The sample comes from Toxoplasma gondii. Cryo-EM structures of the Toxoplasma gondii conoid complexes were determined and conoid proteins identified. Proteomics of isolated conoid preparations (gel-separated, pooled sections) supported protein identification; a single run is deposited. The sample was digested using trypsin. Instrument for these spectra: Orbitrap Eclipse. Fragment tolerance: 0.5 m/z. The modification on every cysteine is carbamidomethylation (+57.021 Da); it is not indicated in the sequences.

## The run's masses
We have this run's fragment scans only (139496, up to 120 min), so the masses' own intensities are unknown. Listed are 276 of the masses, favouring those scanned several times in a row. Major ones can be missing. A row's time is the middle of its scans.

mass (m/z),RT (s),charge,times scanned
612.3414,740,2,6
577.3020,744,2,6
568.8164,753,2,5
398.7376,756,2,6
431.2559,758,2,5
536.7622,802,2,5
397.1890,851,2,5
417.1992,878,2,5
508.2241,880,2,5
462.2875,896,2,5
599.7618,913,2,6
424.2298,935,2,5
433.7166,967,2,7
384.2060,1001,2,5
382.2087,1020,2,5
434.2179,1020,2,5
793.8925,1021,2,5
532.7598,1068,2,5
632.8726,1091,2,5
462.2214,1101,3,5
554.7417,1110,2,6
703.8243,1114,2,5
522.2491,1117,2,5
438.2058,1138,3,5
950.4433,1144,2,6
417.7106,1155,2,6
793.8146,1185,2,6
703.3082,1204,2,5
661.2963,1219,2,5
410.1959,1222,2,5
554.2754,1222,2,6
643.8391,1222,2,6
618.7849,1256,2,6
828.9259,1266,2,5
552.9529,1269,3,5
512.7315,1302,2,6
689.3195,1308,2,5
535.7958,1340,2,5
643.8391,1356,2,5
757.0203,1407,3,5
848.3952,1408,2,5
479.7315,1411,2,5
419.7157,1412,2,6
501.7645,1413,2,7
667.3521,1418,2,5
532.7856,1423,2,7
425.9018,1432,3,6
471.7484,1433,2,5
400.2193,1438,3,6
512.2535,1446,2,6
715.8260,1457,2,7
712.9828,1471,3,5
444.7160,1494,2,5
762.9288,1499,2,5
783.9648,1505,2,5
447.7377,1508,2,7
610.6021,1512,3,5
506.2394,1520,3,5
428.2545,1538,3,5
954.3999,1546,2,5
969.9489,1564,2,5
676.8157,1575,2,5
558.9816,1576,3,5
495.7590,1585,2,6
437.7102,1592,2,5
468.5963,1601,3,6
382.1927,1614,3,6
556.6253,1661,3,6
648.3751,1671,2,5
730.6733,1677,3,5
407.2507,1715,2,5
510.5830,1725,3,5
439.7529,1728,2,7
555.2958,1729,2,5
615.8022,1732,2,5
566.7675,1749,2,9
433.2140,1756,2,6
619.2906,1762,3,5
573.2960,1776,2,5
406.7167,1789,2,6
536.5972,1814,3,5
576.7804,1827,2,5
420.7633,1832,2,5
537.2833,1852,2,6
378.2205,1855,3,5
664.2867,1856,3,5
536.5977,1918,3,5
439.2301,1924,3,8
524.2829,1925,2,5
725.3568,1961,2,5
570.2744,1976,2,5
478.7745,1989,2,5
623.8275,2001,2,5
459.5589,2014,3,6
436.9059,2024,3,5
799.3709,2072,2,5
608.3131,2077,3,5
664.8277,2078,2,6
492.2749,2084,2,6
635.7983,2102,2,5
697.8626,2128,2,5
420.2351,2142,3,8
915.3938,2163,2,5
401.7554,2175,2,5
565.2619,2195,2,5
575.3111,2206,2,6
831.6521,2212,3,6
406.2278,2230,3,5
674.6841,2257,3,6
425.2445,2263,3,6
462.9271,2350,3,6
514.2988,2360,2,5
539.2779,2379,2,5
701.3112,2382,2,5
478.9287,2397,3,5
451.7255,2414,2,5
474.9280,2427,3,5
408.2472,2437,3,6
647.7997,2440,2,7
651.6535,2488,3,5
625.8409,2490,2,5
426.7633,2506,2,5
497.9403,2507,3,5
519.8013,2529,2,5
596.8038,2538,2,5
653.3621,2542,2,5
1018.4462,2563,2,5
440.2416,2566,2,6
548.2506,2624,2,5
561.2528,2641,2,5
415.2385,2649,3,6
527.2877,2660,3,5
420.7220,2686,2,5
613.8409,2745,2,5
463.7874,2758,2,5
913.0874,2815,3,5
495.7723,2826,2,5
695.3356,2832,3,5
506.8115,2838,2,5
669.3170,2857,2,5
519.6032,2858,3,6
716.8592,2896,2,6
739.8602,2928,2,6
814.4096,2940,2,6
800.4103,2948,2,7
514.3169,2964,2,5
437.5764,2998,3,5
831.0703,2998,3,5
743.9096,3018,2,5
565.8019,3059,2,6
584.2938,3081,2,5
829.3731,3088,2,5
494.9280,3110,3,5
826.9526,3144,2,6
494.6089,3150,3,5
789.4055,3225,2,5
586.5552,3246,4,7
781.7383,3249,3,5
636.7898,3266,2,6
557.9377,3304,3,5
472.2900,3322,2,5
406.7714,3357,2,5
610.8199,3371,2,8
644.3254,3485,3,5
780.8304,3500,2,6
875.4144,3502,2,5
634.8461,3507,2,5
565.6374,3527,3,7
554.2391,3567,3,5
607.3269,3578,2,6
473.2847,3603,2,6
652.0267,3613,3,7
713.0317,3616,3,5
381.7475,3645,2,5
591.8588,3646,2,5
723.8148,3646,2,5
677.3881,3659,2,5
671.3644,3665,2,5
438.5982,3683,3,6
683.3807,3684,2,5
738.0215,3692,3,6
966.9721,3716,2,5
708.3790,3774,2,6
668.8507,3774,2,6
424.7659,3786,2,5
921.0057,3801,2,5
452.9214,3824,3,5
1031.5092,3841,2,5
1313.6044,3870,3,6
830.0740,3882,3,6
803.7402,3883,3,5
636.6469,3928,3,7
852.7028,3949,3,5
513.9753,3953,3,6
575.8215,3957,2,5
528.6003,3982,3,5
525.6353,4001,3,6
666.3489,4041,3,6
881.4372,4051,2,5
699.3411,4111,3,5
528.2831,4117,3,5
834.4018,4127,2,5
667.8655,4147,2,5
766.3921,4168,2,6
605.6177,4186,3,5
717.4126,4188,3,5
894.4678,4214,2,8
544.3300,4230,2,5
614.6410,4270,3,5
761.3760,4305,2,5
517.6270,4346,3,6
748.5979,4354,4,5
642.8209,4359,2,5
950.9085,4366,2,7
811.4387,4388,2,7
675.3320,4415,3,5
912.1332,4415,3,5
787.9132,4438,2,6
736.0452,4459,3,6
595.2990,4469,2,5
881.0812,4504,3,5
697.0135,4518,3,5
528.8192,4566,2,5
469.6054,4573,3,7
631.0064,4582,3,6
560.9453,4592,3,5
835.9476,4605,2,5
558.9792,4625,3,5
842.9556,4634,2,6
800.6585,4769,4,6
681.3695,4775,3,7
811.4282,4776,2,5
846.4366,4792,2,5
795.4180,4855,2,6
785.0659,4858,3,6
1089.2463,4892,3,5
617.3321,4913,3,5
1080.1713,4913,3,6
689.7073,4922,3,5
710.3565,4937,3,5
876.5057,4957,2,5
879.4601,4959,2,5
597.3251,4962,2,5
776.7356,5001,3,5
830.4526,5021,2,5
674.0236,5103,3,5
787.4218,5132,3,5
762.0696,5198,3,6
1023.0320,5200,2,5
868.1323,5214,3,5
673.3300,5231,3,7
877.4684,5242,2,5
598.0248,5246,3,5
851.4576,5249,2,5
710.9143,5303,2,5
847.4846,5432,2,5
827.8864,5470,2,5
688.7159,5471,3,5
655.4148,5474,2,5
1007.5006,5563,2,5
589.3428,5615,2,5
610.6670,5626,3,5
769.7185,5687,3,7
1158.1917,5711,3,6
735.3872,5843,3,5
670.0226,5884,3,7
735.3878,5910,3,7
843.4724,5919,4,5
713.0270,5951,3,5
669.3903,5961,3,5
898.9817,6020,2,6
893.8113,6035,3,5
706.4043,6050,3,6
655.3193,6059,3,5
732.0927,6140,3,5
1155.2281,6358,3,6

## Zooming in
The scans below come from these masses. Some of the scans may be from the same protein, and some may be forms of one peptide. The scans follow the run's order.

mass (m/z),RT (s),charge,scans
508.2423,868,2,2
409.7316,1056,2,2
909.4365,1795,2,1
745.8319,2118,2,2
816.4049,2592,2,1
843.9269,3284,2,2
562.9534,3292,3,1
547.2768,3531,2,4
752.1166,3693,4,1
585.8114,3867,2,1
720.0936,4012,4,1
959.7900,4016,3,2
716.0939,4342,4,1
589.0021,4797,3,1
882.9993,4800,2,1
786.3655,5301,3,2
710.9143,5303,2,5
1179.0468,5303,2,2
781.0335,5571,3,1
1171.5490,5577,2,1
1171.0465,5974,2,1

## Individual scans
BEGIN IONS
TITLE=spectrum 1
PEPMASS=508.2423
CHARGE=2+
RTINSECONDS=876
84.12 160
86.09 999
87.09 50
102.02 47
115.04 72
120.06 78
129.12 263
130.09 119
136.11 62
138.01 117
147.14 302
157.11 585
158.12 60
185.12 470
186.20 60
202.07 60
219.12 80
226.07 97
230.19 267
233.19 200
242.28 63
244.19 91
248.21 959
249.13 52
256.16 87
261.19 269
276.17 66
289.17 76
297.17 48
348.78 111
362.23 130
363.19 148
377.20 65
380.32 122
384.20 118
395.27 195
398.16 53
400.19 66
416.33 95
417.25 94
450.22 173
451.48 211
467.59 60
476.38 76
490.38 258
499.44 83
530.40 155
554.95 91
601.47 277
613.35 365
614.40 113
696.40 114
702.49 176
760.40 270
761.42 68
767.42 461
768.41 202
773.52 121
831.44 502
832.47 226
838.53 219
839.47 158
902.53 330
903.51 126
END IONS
Candidates, best first:
1. LAAM(ox)YSSEK, probability 0.99
Source protein: Endonuclease/exonuclease/phosphatase family protein (TGME49_293190, A0A125YFF2)
Interpreted peaks: 157.11 a2+, 831.44 y7+, 185.12 b2+, 613.35 y5+, 902.53 y8+, 147.14 y1+, 760.40 y6+, 129.12 y1-H2O+, 832.47 y7+ M+1, 450.22 y4+, 363.19 y3+, 903.51 y8+ M+1, 614.40 y5+ M+1, 416.33 y7++, 256.16 b3+, 499.44 parent-H2O++, 761.42 y6+ M+1, 276.17 y2+, 136.11 imm. Y

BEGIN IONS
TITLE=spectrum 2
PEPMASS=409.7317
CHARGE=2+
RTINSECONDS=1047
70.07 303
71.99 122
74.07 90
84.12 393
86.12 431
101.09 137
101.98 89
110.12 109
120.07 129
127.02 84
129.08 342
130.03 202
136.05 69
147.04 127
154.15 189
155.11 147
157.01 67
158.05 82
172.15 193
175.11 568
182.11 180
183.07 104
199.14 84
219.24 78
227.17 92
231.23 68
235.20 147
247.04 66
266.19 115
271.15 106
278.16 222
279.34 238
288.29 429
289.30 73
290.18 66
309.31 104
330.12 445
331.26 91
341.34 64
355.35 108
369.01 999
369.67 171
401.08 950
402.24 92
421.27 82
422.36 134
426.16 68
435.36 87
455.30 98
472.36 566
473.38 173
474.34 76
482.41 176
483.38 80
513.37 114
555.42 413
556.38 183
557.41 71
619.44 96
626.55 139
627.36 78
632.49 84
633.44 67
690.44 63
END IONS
Candidates, best first:
1. QAM(ox)ALLR, probability 0.99
Source protein: Endonuclease/exonuclease/phosphatase family protein (TGME49_293190, A0A125YFF2)
Interpreted peaks: 401.08 parent-H2O++, 175.11 y1+, 472.36 y4+, 330.12 b3-NH3+, 86.12 imm. L/I, 288.29 y2+, 172.15 a2+, 182.11 b2-H2O+, 473.38 y4+ M+1, 101.09 a1+, 271.15 y2-NH3+, 455.30 y4-NH3+, 619.44 y5+, 158.05 y1-NH3+, 157.01 y1-H2O+, 690.44 y6+

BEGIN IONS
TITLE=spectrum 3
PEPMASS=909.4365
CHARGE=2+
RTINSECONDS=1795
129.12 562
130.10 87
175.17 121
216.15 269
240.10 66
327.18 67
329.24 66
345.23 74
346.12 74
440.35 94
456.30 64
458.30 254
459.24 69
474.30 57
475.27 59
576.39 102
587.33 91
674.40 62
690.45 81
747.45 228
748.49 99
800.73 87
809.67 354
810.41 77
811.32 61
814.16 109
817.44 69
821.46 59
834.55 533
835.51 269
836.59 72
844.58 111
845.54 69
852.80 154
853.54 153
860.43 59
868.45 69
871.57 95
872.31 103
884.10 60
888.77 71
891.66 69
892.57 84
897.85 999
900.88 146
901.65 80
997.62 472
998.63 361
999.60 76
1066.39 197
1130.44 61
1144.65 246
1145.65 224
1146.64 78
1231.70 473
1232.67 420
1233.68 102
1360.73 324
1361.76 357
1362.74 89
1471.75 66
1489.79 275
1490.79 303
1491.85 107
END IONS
Candidates, best first:
1. ISKEESFYSGNSNSLR, probability 0.99
Source protein: Endonuclease/exonuclease/phosphatase family protein (TGME49_293190, A0A125YFF2)
Interpreted peaks: 834.55 y8+, 1231.70 y11+, 997.62 y9+, 1232.67 y11+ M+1, 998.63 y9+ M+1, 809.67 y14++, 1360.73 y12+, 1490.79 y13+ M+1, 1489.79 y13+, 835.51 y8+ M+1, 458.30 b4+, 1144.65 y10+, 747.45 y7+, 1145.65 y10+ M+1, 900.88 parent-H2O++, 175.17 y1+, 576.39 y5+, 748.49 y7+ M+1, 440.35 b4-H2O+, 587.33 b5+, 800.73 y14-H2O++, 690.45 y6+, 817.44 y8-NH3+, 459.24 b4+ M+1, 1471.75 y13-H2O+, 329.24 b3+, 674.40 b6+, 821.46 b7+

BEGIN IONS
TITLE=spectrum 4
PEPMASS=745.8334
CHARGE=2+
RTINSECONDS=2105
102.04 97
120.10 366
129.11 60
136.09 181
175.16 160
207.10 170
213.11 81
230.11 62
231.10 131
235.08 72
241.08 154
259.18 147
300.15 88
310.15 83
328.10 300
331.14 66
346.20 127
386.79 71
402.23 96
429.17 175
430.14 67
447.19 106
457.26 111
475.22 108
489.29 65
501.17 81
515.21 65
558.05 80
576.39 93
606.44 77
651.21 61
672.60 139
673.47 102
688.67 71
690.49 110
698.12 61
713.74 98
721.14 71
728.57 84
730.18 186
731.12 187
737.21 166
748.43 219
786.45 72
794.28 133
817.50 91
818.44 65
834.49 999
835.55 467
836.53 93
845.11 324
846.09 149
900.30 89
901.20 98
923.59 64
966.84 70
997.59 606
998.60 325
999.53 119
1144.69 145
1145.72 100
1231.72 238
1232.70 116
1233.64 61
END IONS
Candidates, best first:
1. EESFYSGNSNSLR via the M+1 peak, probability 0.99
Source protein: Endonuclease/exonuclease/phosphatase family protein (TGME49_293190, A0A125YFF2)
Interpreted peaks: 834.49 y8+, 997.59 y9+, 835.55 y8+ M+1, 120.10 imm. F, 998.60 y9+ M+1, 328.10 b3-H2O+, 1231.72 y11+, 136.09 imm. Y, 175.16 y1+, 241.08 b2-H2O+, 259.18 b2+, 1144.69 y10+, 231.10 a2+, 346.20 b3+, 1232.70 y11+ M+1, 690.49 y6+, 475.22 b4-H2O+, 1145.72 y10+ M+1, 102.04 a1+, 576.39 y5+, 817.50 y8-NH3+, 489.29 y4+

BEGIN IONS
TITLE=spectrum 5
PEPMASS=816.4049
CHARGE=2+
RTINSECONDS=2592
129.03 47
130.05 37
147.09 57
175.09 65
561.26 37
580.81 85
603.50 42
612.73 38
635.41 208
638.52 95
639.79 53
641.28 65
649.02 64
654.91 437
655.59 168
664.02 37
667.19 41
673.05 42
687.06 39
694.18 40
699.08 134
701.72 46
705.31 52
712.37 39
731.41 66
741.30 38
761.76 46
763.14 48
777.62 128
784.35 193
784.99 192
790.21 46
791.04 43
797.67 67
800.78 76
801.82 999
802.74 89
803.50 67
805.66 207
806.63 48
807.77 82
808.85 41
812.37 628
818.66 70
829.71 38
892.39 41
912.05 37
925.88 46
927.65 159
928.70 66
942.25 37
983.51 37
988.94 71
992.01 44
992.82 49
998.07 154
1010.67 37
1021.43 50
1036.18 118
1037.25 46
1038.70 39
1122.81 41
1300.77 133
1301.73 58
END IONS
Candidates, best first:
1. FSM(ox)EGHPLRDWIK, probability 0.99
Source protein: Endonuclease/exonuclease/phosphatase family protein (TGME49_293190, A0A125YFF2)
Interpreted peaks: 784.35 b7-H2O+, 927.65 y7+, 807.77 parent-H2O++, 928.70 y7+ M+1, 147.09 y1+, 705.31 b6+

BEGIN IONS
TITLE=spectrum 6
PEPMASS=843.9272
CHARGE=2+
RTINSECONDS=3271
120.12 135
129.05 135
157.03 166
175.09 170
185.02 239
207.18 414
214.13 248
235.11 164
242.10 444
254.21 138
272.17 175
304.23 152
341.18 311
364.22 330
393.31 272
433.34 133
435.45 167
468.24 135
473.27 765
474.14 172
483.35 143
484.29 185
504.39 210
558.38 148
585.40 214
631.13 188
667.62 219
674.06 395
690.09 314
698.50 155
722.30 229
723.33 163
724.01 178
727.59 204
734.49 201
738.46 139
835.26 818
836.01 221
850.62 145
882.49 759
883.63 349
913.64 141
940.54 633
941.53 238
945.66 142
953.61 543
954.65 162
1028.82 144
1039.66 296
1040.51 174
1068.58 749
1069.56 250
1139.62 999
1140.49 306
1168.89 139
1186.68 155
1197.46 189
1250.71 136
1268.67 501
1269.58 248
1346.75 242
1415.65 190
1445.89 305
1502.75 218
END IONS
Candidates, best first:
1. QLVCFVGCHLPASAK, probability 0.99
Source protein: Endonuclease/exonuclease/phosphatase family protein (TGME49_293190, A0A125YFF2)
Interpreted peaks: 835.26 parent-H2O++, 473.27 y5+, 940.54 y9+, 242.10 b2+, 674.06 y12++, 341.18 b3+, 1445.89 y13+, 1039.66 y10+, 214.13 a2+, 1346.75 y12+, 941.53 y9+ M+1, 484.29 b4-NH3+, 1040.51 y10+ M+1, 474.14 y5+ M+1, 1186.68 y11+, 483.35 b4-H2O+, 129.05 y1-H2O+, 120.12 imm. F

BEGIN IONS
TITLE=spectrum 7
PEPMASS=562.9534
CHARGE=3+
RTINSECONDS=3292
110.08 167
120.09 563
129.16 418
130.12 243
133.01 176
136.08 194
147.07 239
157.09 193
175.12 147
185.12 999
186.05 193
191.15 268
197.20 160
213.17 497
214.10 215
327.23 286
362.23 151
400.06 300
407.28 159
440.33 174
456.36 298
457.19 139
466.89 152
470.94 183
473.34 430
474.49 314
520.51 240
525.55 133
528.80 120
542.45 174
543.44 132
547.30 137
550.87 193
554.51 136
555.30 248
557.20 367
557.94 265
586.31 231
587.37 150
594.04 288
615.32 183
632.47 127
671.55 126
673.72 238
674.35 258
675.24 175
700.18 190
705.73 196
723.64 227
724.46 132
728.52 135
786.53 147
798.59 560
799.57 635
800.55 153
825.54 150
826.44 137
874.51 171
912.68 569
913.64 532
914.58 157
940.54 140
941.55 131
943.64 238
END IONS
The same neutral mass as scan 6, in a different charge state and at about the same time. The peaks in common include that scan's y5+, y9+ and y12++.
Candidates, best first:
1. QLVCFVGCHLPASAK, probability 0.99
Source protein: Endonuclease/exonuclease/phosphatase family protein (TGME49_293190, A0A125YFF2)
Interpreted peaks: 120.09 imm. F, 473.34 y5+, 129.16 y1-H2O+, 557.20 parent-H2O+++, 594.04 y11++, 520.51 y10++ or y14+++, 147.07 y1+, 673.72 y12++, 586.31 y6+, 470.94 y9++, 110.08 imm. H, 362.23 y7++, 940.54 y9+

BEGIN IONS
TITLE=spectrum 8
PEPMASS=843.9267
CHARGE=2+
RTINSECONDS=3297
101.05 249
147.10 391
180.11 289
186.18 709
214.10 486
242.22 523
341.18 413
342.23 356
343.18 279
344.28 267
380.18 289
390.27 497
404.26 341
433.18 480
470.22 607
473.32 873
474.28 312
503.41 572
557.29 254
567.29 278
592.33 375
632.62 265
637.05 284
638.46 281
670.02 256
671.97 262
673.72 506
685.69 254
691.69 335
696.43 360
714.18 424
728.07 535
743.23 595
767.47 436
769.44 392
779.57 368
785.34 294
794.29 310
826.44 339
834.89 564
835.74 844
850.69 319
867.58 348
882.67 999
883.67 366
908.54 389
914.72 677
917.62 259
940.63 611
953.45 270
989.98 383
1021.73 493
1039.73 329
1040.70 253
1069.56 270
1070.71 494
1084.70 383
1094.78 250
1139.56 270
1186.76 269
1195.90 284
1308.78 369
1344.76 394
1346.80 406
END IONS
Same neutral mass as scan 7, in a different charge state and at about the same time. Recurring here: that scan's y1+, y5+ and y9+.
Candidates, best first:
1. QLVCFVGCHLPASAK, probability 0.99
Source protein: Endonuclease/exonuclease/phosphatase family protein (TGME49_293190, A0A125YFF2)
Interpreted peaks: 473.32 y5+, 940.63 y9+, 834.89 parent-H2O++, 242.22 b2+, 214.10 a2+, 341.18 b3+, 1346.80 y12+, 147.10 y1+, 1039.73 y10+, 474.28 y5+ M+1, 1186.76 y11+, 1040.70 y10+ M+1, 101.05 a1+

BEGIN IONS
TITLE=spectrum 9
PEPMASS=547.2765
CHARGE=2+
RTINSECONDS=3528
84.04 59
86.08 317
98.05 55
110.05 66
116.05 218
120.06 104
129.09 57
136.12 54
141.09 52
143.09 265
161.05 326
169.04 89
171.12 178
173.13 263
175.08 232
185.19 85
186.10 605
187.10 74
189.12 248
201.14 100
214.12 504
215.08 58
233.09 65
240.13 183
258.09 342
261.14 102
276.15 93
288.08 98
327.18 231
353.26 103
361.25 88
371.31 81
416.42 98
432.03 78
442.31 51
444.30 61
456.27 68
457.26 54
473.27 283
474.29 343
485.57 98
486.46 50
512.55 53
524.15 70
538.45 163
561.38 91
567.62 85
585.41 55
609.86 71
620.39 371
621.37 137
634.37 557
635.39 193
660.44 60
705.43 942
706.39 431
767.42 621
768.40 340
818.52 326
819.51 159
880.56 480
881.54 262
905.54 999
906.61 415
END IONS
Candidates, best first:
1. STSLACWIR, probability 0.99
Source protein: Endonuclease/exonuclease/phosphatase family protein (TGME49_293190, A0A125YFF2)
Interpreted peaks: 905.54 y7+, 705.43 y5+, 634.37 y4+, 706.39 y5+ M+1, 906.61 y7+ M+1, 620.39 b6+, 474.29 y3+, 258.09 b3-H2O+, 161.05 a2+, 818.52 y6+, 86.08 imm. L/I, 189.12 b2+, 175.08 y1+, 635.39 y4+ M+1, 171.12 b2-H2O+, 538.45 parent-H2O++, 819.51 y6+ M+1, 621.37 b6+ M+1, 353.26 y5++, 276.15 b3+, 361.25 a4+, 371.31 b4-H2O+, 456.27 y3-H2O+, 444.30 y7-H2O++, 442.31 b5-H2O+

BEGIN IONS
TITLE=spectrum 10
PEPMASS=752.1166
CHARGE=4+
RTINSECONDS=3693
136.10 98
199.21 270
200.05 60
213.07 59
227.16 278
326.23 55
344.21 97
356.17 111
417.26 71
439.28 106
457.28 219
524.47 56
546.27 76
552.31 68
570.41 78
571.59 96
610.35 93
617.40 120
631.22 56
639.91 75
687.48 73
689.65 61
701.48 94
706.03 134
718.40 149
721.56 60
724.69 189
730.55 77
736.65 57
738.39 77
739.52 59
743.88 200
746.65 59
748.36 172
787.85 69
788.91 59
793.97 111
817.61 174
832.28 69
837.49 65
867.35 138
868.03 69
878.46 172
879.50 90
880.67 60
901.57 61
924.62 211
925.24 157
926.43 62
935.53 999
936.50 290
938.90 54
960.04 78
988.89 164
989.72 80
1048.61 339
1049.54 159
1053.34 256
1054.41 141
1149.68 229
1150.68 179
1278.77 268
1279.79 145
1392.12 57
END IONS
Candidates, best first:
1. ADNRPPLDLSRPDWVDQEYQSTM(ox)KK, probability 0.99
Source protein: Endonuclease/exonuclease/phosphatase family protein (TGME49_293190, A0A125YFF2)
Interpreted peaks: 1053.34 b18++, 457.28 b4+, 924.62 b16++, 724.69 b13++, 817.61 b14++, 988.89 b17++, 867.35 b15++, 136.10 imm. Y, 610.35 y5+, 738.39 y6+, 837.49 y13++, 901.57 y7+, 326.23 b6++

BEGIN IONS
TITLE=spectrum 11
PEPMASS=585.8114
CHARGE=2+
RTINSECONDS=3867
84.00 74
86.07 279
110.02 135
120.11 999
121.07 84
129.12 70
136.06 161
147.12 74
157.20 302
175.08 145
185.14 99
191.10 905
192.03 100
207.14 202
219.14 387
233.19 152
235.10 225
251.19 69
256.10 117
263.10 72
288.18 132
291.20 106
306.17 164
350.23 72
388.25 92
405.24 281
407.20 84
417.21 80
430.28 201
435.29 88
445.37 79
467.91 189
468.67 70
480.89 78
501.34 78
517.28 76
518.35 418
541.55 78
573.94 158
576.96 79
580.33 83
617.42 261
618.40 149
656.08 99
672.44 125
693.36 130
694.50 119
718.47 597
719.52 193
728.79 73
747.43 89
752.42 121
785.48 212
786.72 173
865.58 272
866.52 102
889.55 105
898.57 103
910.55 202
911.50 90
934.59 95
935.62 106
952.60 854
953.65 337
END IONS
Candidates, best first:
1. AFSFTVLNGSK, probability 0.99
Source protein: Endonuclease/exonuclease/phosphatase family protein (TGME49_293190, A0A125YFF2)
Interpreted peaks: 120.11 imm. F, 191.10 a2+, 952.60 y9+, 718.47 y7+, 518.35 y5+, 219.14 b2+, 953.65 y9+ M+1, 405.24 y4+, 86.07 imm. L/I, 865.58 y8+, 617.42 y6+, 719.52 y7+ M+1, 306.17 b3+, 288.18 b3-H2O+, 291.20 y3+, 866.52 y8+ M+1, 934.59 y9-H2O+, 388.25 y4-NH3+, 435.29 b4-H2O+, 576.96 parent-H2O++, 501.34 y5-NH3+, 541.55 y10-H2O++, 147.12 y1+, 129.12 y1-H2O+

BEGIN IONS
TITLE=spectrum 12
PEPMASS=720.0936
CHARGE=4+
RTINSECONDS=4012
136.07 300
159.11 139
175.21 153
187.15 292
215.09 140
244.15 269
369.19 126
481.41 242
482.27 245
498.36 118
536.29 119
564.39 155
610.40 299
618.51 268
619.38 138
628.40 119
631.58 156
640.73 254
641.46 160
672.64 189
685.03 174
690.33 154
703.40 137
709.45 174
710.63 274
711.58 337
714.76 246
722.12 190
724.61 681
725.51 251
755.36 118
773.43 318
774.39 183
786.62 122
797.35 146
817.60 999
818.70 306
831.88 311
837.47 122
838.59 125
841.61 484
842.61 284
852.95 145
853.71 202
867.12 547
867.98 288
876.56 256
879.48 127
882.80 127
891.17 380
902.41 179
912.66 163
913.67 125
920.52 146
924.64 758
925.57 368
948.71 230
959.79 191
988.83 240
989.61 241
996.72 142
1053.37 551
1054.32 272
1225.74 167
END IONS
Against scan 10, this peptide measures about 128.09 Da lighter. The peaks in common include that scan's b13++, b14++, b15++, b16++, b17++ and b18++. Shifted by that mass: scan 10's y5+ to 482.27 (y4+ here), y6+ to 610.40 (y5+ here), y7+ to 773.43 (y6+ here).
Candidates, best first:
1. ADNRPPLDLSRPDWVDQEYQSTM(ox)K, probability 0.90
Source protein: Endonuclease/exonuclease/phosphatase family protein (TGME49_293190, A0A125YFF2)
Interpreted peaks: 817.60 b14++, 924.64 b16++, 724.61 b13++, 1053.37 b18++, 867.12 b15++, 773.43 y6+, 136.07 imm. Y, 610.40 y5+, 187.15 b2+, 618.51 b11++, 482.27 y4+, 988.83 b17++, 774.39 y6+ M+1, 902.41 y7+, 159.11 imm. W, 879.48 b8+, 536.29 b5-H2O+, 755.36 y6-H2O+

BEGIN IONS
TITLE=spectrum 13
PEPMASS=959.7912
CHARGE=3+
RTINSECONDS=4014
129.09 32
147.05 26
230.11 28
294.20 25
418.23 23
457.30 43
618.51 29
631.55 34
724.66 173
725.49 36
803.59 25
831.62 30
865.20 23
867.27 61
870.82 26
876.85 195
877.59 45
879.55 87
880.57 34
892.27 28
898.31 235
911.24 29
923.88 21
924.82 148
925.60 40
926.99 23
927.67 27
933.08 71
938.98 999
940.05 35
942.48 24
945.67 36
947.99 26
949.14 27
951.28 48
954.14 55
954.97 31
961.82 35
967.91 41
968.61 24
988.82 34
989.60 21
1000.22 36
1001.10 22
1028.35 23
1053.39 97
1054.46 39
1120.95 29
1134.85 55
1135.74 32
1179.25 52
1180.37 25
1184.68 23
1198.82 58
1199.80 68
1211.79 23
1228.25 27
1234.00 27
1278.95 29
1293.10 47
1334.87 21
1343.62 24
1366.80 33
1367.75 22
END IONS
The same neutral mass as scan 12, in a different charge state and at about the same time. Recurring here: scan 12's b8+, b13++, b16++ and b18++.
Candidates, best first:
1. ADNRPPLDLSRPDWVDQEYQSTM(ox)K, probability 0.99
Source protein: Endonuclease/exonuclease/phosphatase family protein (TGME49_293190, A0A125YFF2)
Interpreted peaks: 724.66 b13++, 924.82 b16++, 1053.39 b18++, 879.55 b8+, 457.30 b4+, 1000.22 y16++, 880.57 b8+ M+1, 129.09 y1-H2O+, 147.05 y1+, 294.20 y2+

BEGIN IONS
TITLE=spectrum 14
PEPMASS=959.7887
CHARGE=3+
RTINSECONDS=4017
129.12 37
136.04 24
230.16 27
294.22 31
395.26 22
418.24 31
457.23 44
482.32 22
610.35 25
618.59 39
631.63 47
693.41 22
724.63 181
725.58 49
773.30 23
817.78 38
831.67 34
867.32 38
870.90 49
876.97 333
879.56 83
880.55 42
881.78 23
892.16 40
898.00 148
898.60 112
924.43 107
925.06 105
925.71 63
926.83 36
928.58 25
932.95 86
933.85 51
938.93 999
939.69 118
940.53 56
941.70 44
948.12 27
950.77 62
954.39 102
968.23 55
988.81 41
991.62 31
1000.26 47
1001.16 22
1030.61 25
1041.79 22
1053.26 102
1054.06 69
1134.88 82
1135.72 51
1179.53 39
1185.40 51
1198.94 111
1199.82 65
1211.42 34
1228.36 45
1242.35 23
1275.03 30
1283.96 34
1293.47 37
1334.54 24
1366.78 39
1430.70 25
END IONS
Same neutral mass as scan 12, in a different charge state and at about the same time. Shared peaks include scan 12's b8+, b13++, b16++, b18++, y4+ and y5+.
Candidates, best first:
1. ADNRPPLDLSRPDWVDQEYQSTM(ox)K, probability 0.99
Source protein: Endonuclease/exonuclease/phosphatase family protein (TGME49_293190, A0A125YFF2)
Interpreted peaks: 724.63 b13++, 898.00 y22+++, 1198.94 b20++, 924.43 b16++, 1053.26 b18++, 879.56 b8+, 1134.88 b19++, 1000.26 y16++, 457.23 b4+, 880.55 b8+ M+1, 129.12 y1-H2O+, 294.22 y2+, 610.35 y5+, 1030.61 y8+, 136.04 imm. Y, 1242.35 b21++, 482.32 y4+, 395.26 y3+

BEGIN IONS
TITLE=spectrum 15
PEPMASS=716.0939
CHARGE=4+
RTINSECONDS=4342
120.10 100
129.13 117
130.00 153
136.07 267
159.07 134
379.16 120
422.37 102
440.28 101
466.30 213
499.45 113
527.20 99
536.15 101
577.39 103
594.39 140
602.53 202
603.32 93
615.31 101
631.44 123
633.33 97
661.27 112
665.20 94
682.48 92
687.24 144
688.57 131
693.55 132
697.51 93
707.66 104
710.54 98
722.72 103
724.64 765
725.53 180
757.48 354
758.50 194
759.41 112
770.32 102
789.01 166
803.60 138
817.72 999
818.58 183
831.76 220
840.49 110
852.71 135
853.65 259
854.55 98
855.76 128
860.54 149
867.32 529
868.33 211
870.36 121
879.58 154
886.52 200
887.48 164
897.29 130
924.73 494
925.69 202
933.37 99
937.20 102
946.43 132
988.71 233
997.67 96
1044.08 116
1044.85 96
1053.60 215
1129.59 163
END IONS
Compared with scan 14, this peptide measures about 16.00 Da lighter. Shared peaks include that scan's b8+, b13++ and b16++. Shifted by that mass: scan 14's y4+ to 466.30, y5+ to 594.39.
Candidates, best first:
1. ADNRPPLDLSRPDWVDQEYQSTMK, probability 0.99
Source protein: Endonuclease/exonuclease/phosphatase family protein (TGME49_293190, A0A125YFF2)
Interpreted peaks: 817.72 b14++, 724.64 b13++, 867.32 b15++, 924.73 b16++, 757.48 y6+, 136.07 imm. Y, 988.71 b17++, 466.30 y4+, 886.52 y7+, 758.50 y6+ M+1, 1129.59 y9+, 879.58 b8+, 594.39 y5+, 379.16 y3+ or y6++, 1044.08 b18-H2O++, 577.39 y5-NH3+, 440.28 b4-NH3+ or b8++

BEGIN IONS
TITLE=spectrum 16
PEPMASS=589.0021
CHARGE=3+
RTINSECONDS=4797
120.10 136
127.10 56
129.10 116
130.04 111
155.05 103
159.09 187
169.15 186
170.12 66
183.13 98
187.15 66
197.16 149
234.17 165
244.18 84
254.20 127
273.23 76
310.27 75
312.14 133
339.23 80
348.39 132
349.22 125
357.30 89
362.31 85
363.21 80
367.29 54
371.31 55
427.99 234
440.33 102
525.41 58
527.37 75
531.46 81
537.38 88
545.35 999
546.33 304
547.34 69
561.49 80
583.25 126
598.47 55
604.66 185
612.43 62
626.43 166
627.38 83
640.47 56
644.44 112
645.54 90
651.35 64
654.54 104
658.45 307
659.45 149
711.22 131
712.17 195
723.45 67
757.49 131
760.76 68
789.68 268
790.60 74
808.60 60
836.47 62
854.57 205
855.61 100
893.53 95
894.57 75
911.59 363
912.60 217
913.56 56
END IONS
Candidates, best first:
1. ESKLWPLGPVIPVDSK, probability 0.99
Source protein: Endonuclease/exonuclease/phosphatase family protein (TGME49_293190, A0A125YFF2)
Interpreted peaks: 545.35 y5+, 911.59 y9+ or b8+, 658.45 y6+, 546.33 y5+ M+1, 427.99 y8++ or b7++, 854.57 y8+ or b7+, 159.09 imm. W, 626.43 b5-H2O+, 234.17 y2+, 711.22 y13++, 757.49 y7+, 583.25 parent-H2O+++, 349.22 y3+, 644.44 b5+, 654.54 y12++, 440.33 b4-H2O+, 893.53 b8-H2O+ or y9-H2O+, 561.49 y11++, 273.23 y5++, 527.37 y5-H2O+, 723.45 b6-H2O+, 640.47 y6-H2O+, 371.31 b6++

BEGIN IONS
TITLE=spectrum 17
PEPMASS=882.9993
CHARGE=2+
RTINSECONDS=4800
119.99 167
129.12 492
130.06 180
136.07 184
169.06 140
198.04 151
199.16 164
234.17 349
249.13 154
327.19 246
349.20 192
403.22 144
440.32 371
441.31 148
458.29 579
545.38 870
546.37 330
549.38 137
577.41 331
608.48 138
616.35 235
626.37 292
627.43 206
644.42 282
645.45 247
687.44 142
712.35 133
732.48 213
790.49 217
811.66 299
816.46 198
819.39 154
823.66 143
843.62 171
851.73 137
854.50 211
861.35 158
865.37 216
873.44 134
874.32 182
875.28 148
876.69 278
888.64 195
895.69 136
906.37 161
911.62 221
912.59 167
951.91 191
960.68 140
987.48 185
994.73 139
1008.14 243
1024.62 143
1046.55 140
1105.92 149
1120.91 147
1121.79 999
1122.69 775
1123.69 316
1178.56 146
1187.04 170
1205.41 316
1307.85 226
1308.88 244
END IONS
The same neutral mass as scan 16, in a different charge state and at about the same time. Recurring here: that scan's b5+, y2+, y3+ and y5+.
Candidates, best first:
1. ESKLWPLGPVIPVDSK, probability 0.99
Source protein: Endonuclease/exonuclease/phosphatase family protein (TGME49_293190, A0A125YFF2)
Interpreted peaks: 1121.79 y11+, 545.38 y5+, 1122.69 y11+ M+1, 458.29 b4+, 129.12 y1-H2O+, 440.32 b4-H2O+, 234.17 y2+, 546.37 y5+ M+1, 626.37 b5-H2O+, 644.42 b5+, 327.19 b3-H2O+, 616.35 a5+, 1307.85 y12+, 911.62 y9+ or b8+, 854.50 b7+ or y8+, 349.20 y3+, 874.32 parent-H2O++, 199.16 b2-H2O+, 1024.62 y10+

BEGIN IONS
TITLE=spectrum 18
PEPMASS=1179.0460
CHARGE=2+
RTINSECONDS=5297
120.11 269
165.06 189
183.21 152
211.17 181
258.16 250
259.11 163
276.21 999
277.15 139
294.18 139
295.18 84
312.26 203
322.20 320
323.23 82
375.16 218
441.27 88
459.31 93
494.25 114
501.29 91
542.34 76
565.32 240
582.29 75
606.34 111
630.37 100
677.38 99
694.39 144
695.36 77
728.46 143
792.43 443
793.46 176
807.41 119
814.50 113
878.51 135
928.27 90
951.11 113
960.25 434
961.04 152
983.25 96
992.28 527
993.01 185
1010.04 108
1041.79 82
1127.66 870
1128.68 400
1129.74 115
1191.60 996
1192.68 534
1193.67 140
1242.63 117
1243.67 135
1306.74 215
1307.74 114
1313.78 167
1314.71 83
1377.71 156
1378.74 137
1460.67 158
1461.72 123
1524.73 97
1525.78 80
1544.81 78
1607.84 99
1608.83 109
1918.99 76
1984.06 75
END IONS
Candidates, best first:
1. FQVPLTFM(ox)ADPSEALEAGDM(ox)R, probability 0.99
Source protein: Endonuclease/exonuclease/phosphatase family protein (TGME49_293190, A0A125YFF2)
Interpreted peaks: 276.21 b2+, 1191.60 y11+, 1192.68 y11+ M+1, 992.28 y18++, 322.20 y2+, 258.16 b2-H2O+, 565.32 y5+, 375.16 b3+, 1306.74 y12+, 1377.71 y13+, 694.39 y6+, 1378.74 y13+ M+1, 878.51 y8+, 807.41 y7+, 494.25 y4+, 1307.74 y12+ M+1, 677.38 y6-NH3+, 1524.73 y14+, 983.25 y18-H2O++, 1041.79 y19++, 1525.78 y14+ M+1, 695.36 y6+ M+1

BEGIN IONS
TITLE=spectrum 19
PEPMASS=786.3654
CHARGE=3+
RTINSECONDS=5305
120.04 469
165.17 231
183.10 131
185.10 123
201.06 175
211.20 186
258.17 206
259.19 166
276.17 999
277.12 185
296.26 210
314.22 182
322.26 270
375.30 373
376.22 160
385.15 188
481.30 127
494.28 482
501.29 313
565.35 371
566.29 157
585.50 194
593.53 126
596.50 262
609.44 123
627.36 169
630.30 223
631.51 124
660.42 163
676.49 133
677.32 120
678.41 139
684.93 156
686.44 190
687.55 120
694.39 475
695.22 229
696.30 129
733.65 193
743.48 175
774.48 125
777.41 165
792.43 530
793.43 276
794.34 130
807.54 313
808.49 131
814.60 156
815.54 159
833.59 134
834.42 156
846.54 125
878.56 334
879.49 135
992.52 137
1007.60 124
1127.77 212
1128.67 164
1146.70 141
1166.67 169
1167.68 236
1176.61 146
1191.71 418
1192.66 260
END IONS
The same neutral mass as scan 18, at another charge and at about the same time. The peaks in common include that scan's b3+, y2+, y4+, y5+, y6+, y7+, y8+ and y11+.
Candidates, best first:
1. FQVPLTFM(ox)ADPSEALEAGDM(ox)R, probability 0.99
Source protein: Endonuclease/exonuclease/phosphatase family protein (TGME49_293190, A0A125YFF2)
Interpreted peaks: 276.17 b2+, 494.28 y4+, 694.39 y6+, 120.04 imm. F, 1191.71 y11+, 375.30 b3+, 565.35 y5+, 878.56 y8+, 807.54 y7+, 322.26 y2+, 596.50 y11++, 1192.66 y11+ M+1, 695.22 y6+ M+1, 258.17 b2-H2O+, 585.50 b5+, 686.44 b6+, 1166.67 b10+, 815.54 b7-H2O+, 566.29 y5+ M+1, 879.49 y8+ M+1, 833.59 b7+, 808.49 y7+ M+1, 1007.60 y9+

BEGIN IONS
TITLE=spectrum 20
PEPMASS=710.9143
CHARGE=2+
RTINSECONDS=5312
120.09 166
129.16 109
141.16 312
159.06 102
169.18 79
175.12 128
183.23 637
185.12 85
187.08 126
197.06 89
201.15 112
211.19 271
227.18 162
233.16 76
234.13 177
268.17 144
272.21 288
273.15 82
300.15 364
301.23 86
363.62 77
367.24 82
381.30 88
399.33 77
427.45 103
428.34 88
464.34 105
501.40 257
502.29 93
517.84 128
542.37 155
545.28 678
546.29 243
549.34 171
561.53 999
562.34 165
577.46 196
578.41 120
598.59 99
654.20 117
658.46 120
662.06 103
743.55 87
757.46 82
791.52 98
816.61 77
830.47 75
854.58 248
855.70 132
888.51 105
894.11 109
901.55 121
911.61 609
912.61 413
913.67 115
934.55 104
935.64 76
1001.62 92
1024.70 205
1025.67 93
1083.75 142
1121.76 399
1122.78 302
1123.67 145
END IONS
Compared with scan 17, this peptide measures about 344.17 Da lighter. Shared peaks include that scan's y2+, y5+, y10+ and y11+. Shifted by that mass: scan 17's b5+ to 300.15 (b2+ here).
Candidates, best first:
1. LWPLGPVIPVDSK, probability 0.99
Source protein: Endonuclease/exonuclease/phosphatase family protein (TGME49_293190, A0A125YFF2)
Interpreted peaks: 561.53 y11++, 545.28 y5+, 911.61 y9+, 912.61 y9+ M+1, 1121.76 y11+, 300.15 b2+, 1122.78 y11+ M+1, 272.21 a2+, 854.58 y8+, 546.29 y5+ M+1, 1024.70 y10+, 234.13 y2+, 549.34 b5-H2O+, 855.70 y8+ M+1, 658.46 y6+, 129.16 y1-H2O+, 159.06 imm. W, 1025.67 y10+ M+1, 757.46 y7+

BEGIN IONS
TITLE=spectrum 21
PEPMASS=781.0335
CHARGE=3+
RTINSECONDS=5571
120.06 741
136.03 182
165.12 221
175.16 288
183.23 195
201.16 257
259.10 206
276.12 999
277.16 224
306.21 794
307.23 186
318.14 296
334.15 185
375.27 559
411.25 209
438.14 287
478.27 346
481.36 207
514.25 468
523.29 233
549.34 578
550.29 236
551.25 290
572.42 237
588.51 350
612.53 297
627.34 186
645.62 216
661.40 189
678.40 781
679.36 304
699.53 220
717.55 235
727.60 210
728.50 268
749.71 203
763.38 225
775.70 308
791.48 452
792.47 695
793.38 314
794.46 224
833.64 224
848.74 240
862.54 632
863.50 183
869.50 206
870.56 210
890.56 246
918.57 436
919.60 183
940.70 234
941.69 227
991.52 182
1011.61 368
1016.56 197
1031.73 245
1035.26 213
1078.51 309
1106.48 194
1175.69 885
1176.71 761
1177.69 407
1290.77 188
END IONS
Against scan 19, this peptide measures about 16.00 Da lighter. The peaks in common include scan 19's b2+, b3+ and b7+. Moved by the same mass: scan 19's y2+ to 306.21, y4+ to 478.27, y5+ to 549.34, y6+ to 678.40, y7+ to 791.48.
Candidates, best first:
1. FQVPLTFM(ox)ADPSEALEAGDMR, probability 0.99
Source protein: Endonuclease/exonuclease/phosphatase family protein (TGME49_293190, A0A125YFF2)
Interpreted peaks: 276.12 b2+, 1175.69 y11+, 306.21 y2+, 678.40 y6+, 1176.71 y11+ M+1, 120.06 imm. F, 862.54 y8+, 549.34 y5+, 375.27 b3+, 791.48 y7+, 588.51 y11++, 478.27 y4+, 1078.51 y10+, 679.36 y6+ M+1, 175.16 y1+, 550.29 y5+ M+1, 833.64 b7+, 661.40 y6-NH3+, 1290.77 y12+, 863.50 y8+ M+1, 991.52 y9+

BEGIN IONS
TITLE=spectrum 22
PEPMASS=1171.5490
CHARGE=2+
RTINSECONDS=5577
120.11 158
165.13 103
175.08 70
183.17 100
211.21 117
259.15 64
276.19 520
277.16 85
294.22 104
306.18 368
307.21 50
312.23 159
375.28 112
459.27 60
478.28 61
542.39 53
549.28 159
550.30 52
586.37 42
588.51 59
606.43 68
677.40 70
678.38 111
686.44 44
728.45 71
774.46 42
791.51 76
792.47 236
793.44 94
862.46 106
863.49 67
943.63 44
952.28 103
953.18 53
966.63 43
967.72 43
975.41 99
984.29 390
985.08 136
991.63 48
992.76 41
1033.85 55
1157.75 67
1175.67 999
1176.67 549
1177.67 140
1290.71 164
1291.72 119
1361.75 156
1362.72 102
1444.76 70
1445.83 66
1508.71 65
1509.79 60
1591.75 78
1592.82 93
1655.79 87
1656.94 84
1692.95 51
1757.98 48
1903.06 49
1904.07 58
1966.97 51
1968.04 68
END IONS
Candidates, best first:
1. FQVPLTFM(ox)ADPSEALEAGDMR via the M+1 peak, probability 0.99
Source protein: Endonuclease/exonuclease/phosphatase family protein (TGME49_293190, A0A125YFF2)
Interpreted peaks: 1175.67 y11+, 1176.67 y11+ M+1, 276.19 b2+, 984.29 y18++, 306.18 y2+, 1290.71 y12+, 549.28 y5+, 1361.75 y13+, 1291.72 y12+ M+1, 375.28 b3+, 678.38 y6+, 862.46 y8+, 1362.72 y13+ M+1, 1655.79 y15+, 1656.94 y15+ M+1, 791.51 y7+, 175.08 y1+, 1968.04 y18+ M+1, 1157.75 y11-H2O+, 863.49 y8+ M+1, 1508.71 y14+, 259.15 b2-NH3+, 478.28 y4+, 1509.79 y14+ M+1, 588.51 y11++, 1033.85 y19++, 550.30 y5+ M+1, 1966.97 y18+, 1903.06 b18-H2O+, 991.63 y9+, 686.44 b6+, 774.46 y7-NH3+

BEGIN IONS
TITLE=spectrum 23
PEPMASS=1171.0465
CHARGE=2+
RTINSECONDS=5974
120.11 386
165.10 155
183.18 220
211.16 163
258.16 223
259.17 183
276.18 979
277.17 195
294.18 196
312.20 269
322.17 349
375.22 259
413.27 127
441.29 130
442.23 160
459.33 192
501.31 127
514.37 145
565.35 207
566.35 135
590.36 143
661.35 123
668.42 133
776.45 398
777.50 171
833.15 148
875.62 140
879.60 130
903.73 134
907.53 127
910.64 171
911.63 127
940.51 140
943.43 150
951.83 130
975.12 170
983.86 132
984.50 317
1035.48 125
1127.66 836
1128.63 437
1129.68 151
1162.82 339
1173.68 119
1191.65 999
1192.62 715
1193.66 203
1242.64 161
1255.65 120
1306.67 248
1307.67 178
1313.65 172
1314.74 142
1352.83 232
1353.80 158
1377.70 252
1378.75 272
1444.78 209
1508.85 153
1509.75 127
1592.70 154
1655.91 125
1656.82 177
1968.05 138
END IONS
Against scan 19, the neutral mass is about 16.00 Da lighter. The peaks in common include scan 19's b2+, b3+, y2+, y5+ and y11+.
Candidates, best first:
1. FQVPLTFMADPSEALEAGDM(ox)R, probability 0.90
Source protein: Endonuclease/exonuclease/phosphatase family protein (TGME49_293190, A0A125YFF2)
Interpreted peaks: 1191.65 y11+, 276.18 b2+, 1192.62 y11+ M+1, 322.17 y2+, 1378.75 y13+ M+1, 375.22 b3+, 1377.70 y13+, 1306.67 y12+, 258.16 b2-H2O+, 565.35 y5+, 1307.67 y12+ M+1, 975.12 y18-H2O++, 1508.85 y14+, 668.42 b6-H2O+, 1509.75 y14+ M+1, 1655.91 y15+, 1035.48 b9+, 1173.68 y11-H2O+

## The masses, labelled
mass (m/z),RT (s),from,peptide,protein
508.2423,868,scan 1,LAAM(ox)YSSEK,Endonuclease/exonuclease/phosphatase family protein (A0A125YFF2)
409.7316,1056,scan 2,QAM(ox)ALLR,Endonuclease/exonuclease/phosphatase family protein (A0A125YFF2)
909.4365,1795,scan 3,ISKEESFYSGNSNSLR,Endonuclease/exonuclease/phosphatase family protein (A0A125YFF2)
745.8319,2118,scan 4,EESFYSGNSNSLR via the M+1 peak,Endonuclease/exonuclease/phosphatase family protein (A0A125YFF2)
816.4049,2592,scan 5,FSM(ox)EGHPLRDWIK,Endonuclease/exonuclease/phosphatase family protein (A0A125YFF2)
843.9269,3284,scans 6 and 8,QLVCFVGCHLPASAK,Endonuclease/exonuclease/phosphatase family protein (A0A125YFF2)
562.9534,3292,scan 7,QLVCFVGCHLPASAK,Endonuclease/exonuclease/phosphatase family protein (A0A125YFF2)
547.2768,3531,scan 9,STSLACWIR,Endonuclease/exonuclease/phosphatase family protein (A0A125YFF2)
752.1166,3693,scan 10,ADNRPPLDLSRPDWVDQEYQSTM(ox)KK,Endonuclease/exonuclease/phosphatase family protein (A0A125YFF2)
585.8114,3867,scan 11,AFSFTVLNGSK,Endonuclease/exonuclease/phosphatase family protein (A0A125YFF2)
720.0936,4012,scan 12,ADNRPPLDLSRPDWVDQEYQSTM(ox)K,Endonuclease/exonuclease/phosphatase family protein (A0A125YFF2)
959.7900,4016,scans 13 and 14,ADNRPPLDLSRPDWVDQEYQSTM(ox)K,Endonuclease/exonuclease/phosphatase family protein (A0A125YFF2)
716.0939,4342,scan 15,ADNRPPLDLSRPDWVDQEYQSTMK,Endonuclease/exonuclease/phosphatase family protein (A0A125YFF2)
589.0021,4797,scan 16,ESKLWPLGPVIPVDSK,Endonuclease/exonuclease/phosphatase family protein (A0A125YFF2)
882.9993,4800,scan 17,ESKLWPLGPVIPVDSK,Endonuclease/exonuclease/phosphatase family protein (A0A125YFF2)
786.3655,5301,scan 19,FQVPLTFM(ox)ADPSEALEAGDM(ox)R,Endonuclease/exonuclease/phosphatase family protein (A0A125YFF2)
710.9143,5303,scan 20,LWPLGPVIPVDSK,Endonuclease/exonuclease/phosphatase family protein (A0A125YFF2)
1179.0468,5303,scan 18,FQVPLTFM(ox)ADPSEALEAGDM(ox)R,Endonuclease/exonuclease/phosphatase family protein (A0A125YFF2)
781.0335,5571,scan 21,FQVPLTFM(ox)ADPSEALEAGDMR,Endonuclease/exonuclease/phosphatase family protein (A0A125YFF2)
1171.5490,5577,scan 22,FQVPLTFM(ox)ADPSEALEAGDMR via the M+1 peak,Endonuclease/exonuclease/phosphatase family protein (A0A125YFF2)
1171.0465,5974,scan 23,FQVPLTFMADPSEALEAGDM(ox)R,Endonuclease/exonuclease/phosphatase family protein (A0A125YFF2)

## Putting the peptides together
- Scans 1, 2, 3, 4, 5, 6, 7, 8, 9, 10, 11, 12, 13, 14, 15, 16, 17, 18, 19, 20, 21, 22 and 23: 13 peptides of Endonuclease/exonuclease/phosphatase family protein (TGME49_293190, A0A125YFF2). These scans cover residues 251-266, 320-332, 389-424, 436-450, 463-471, 498-504, 544-568 and 638-658 of its 682 residues.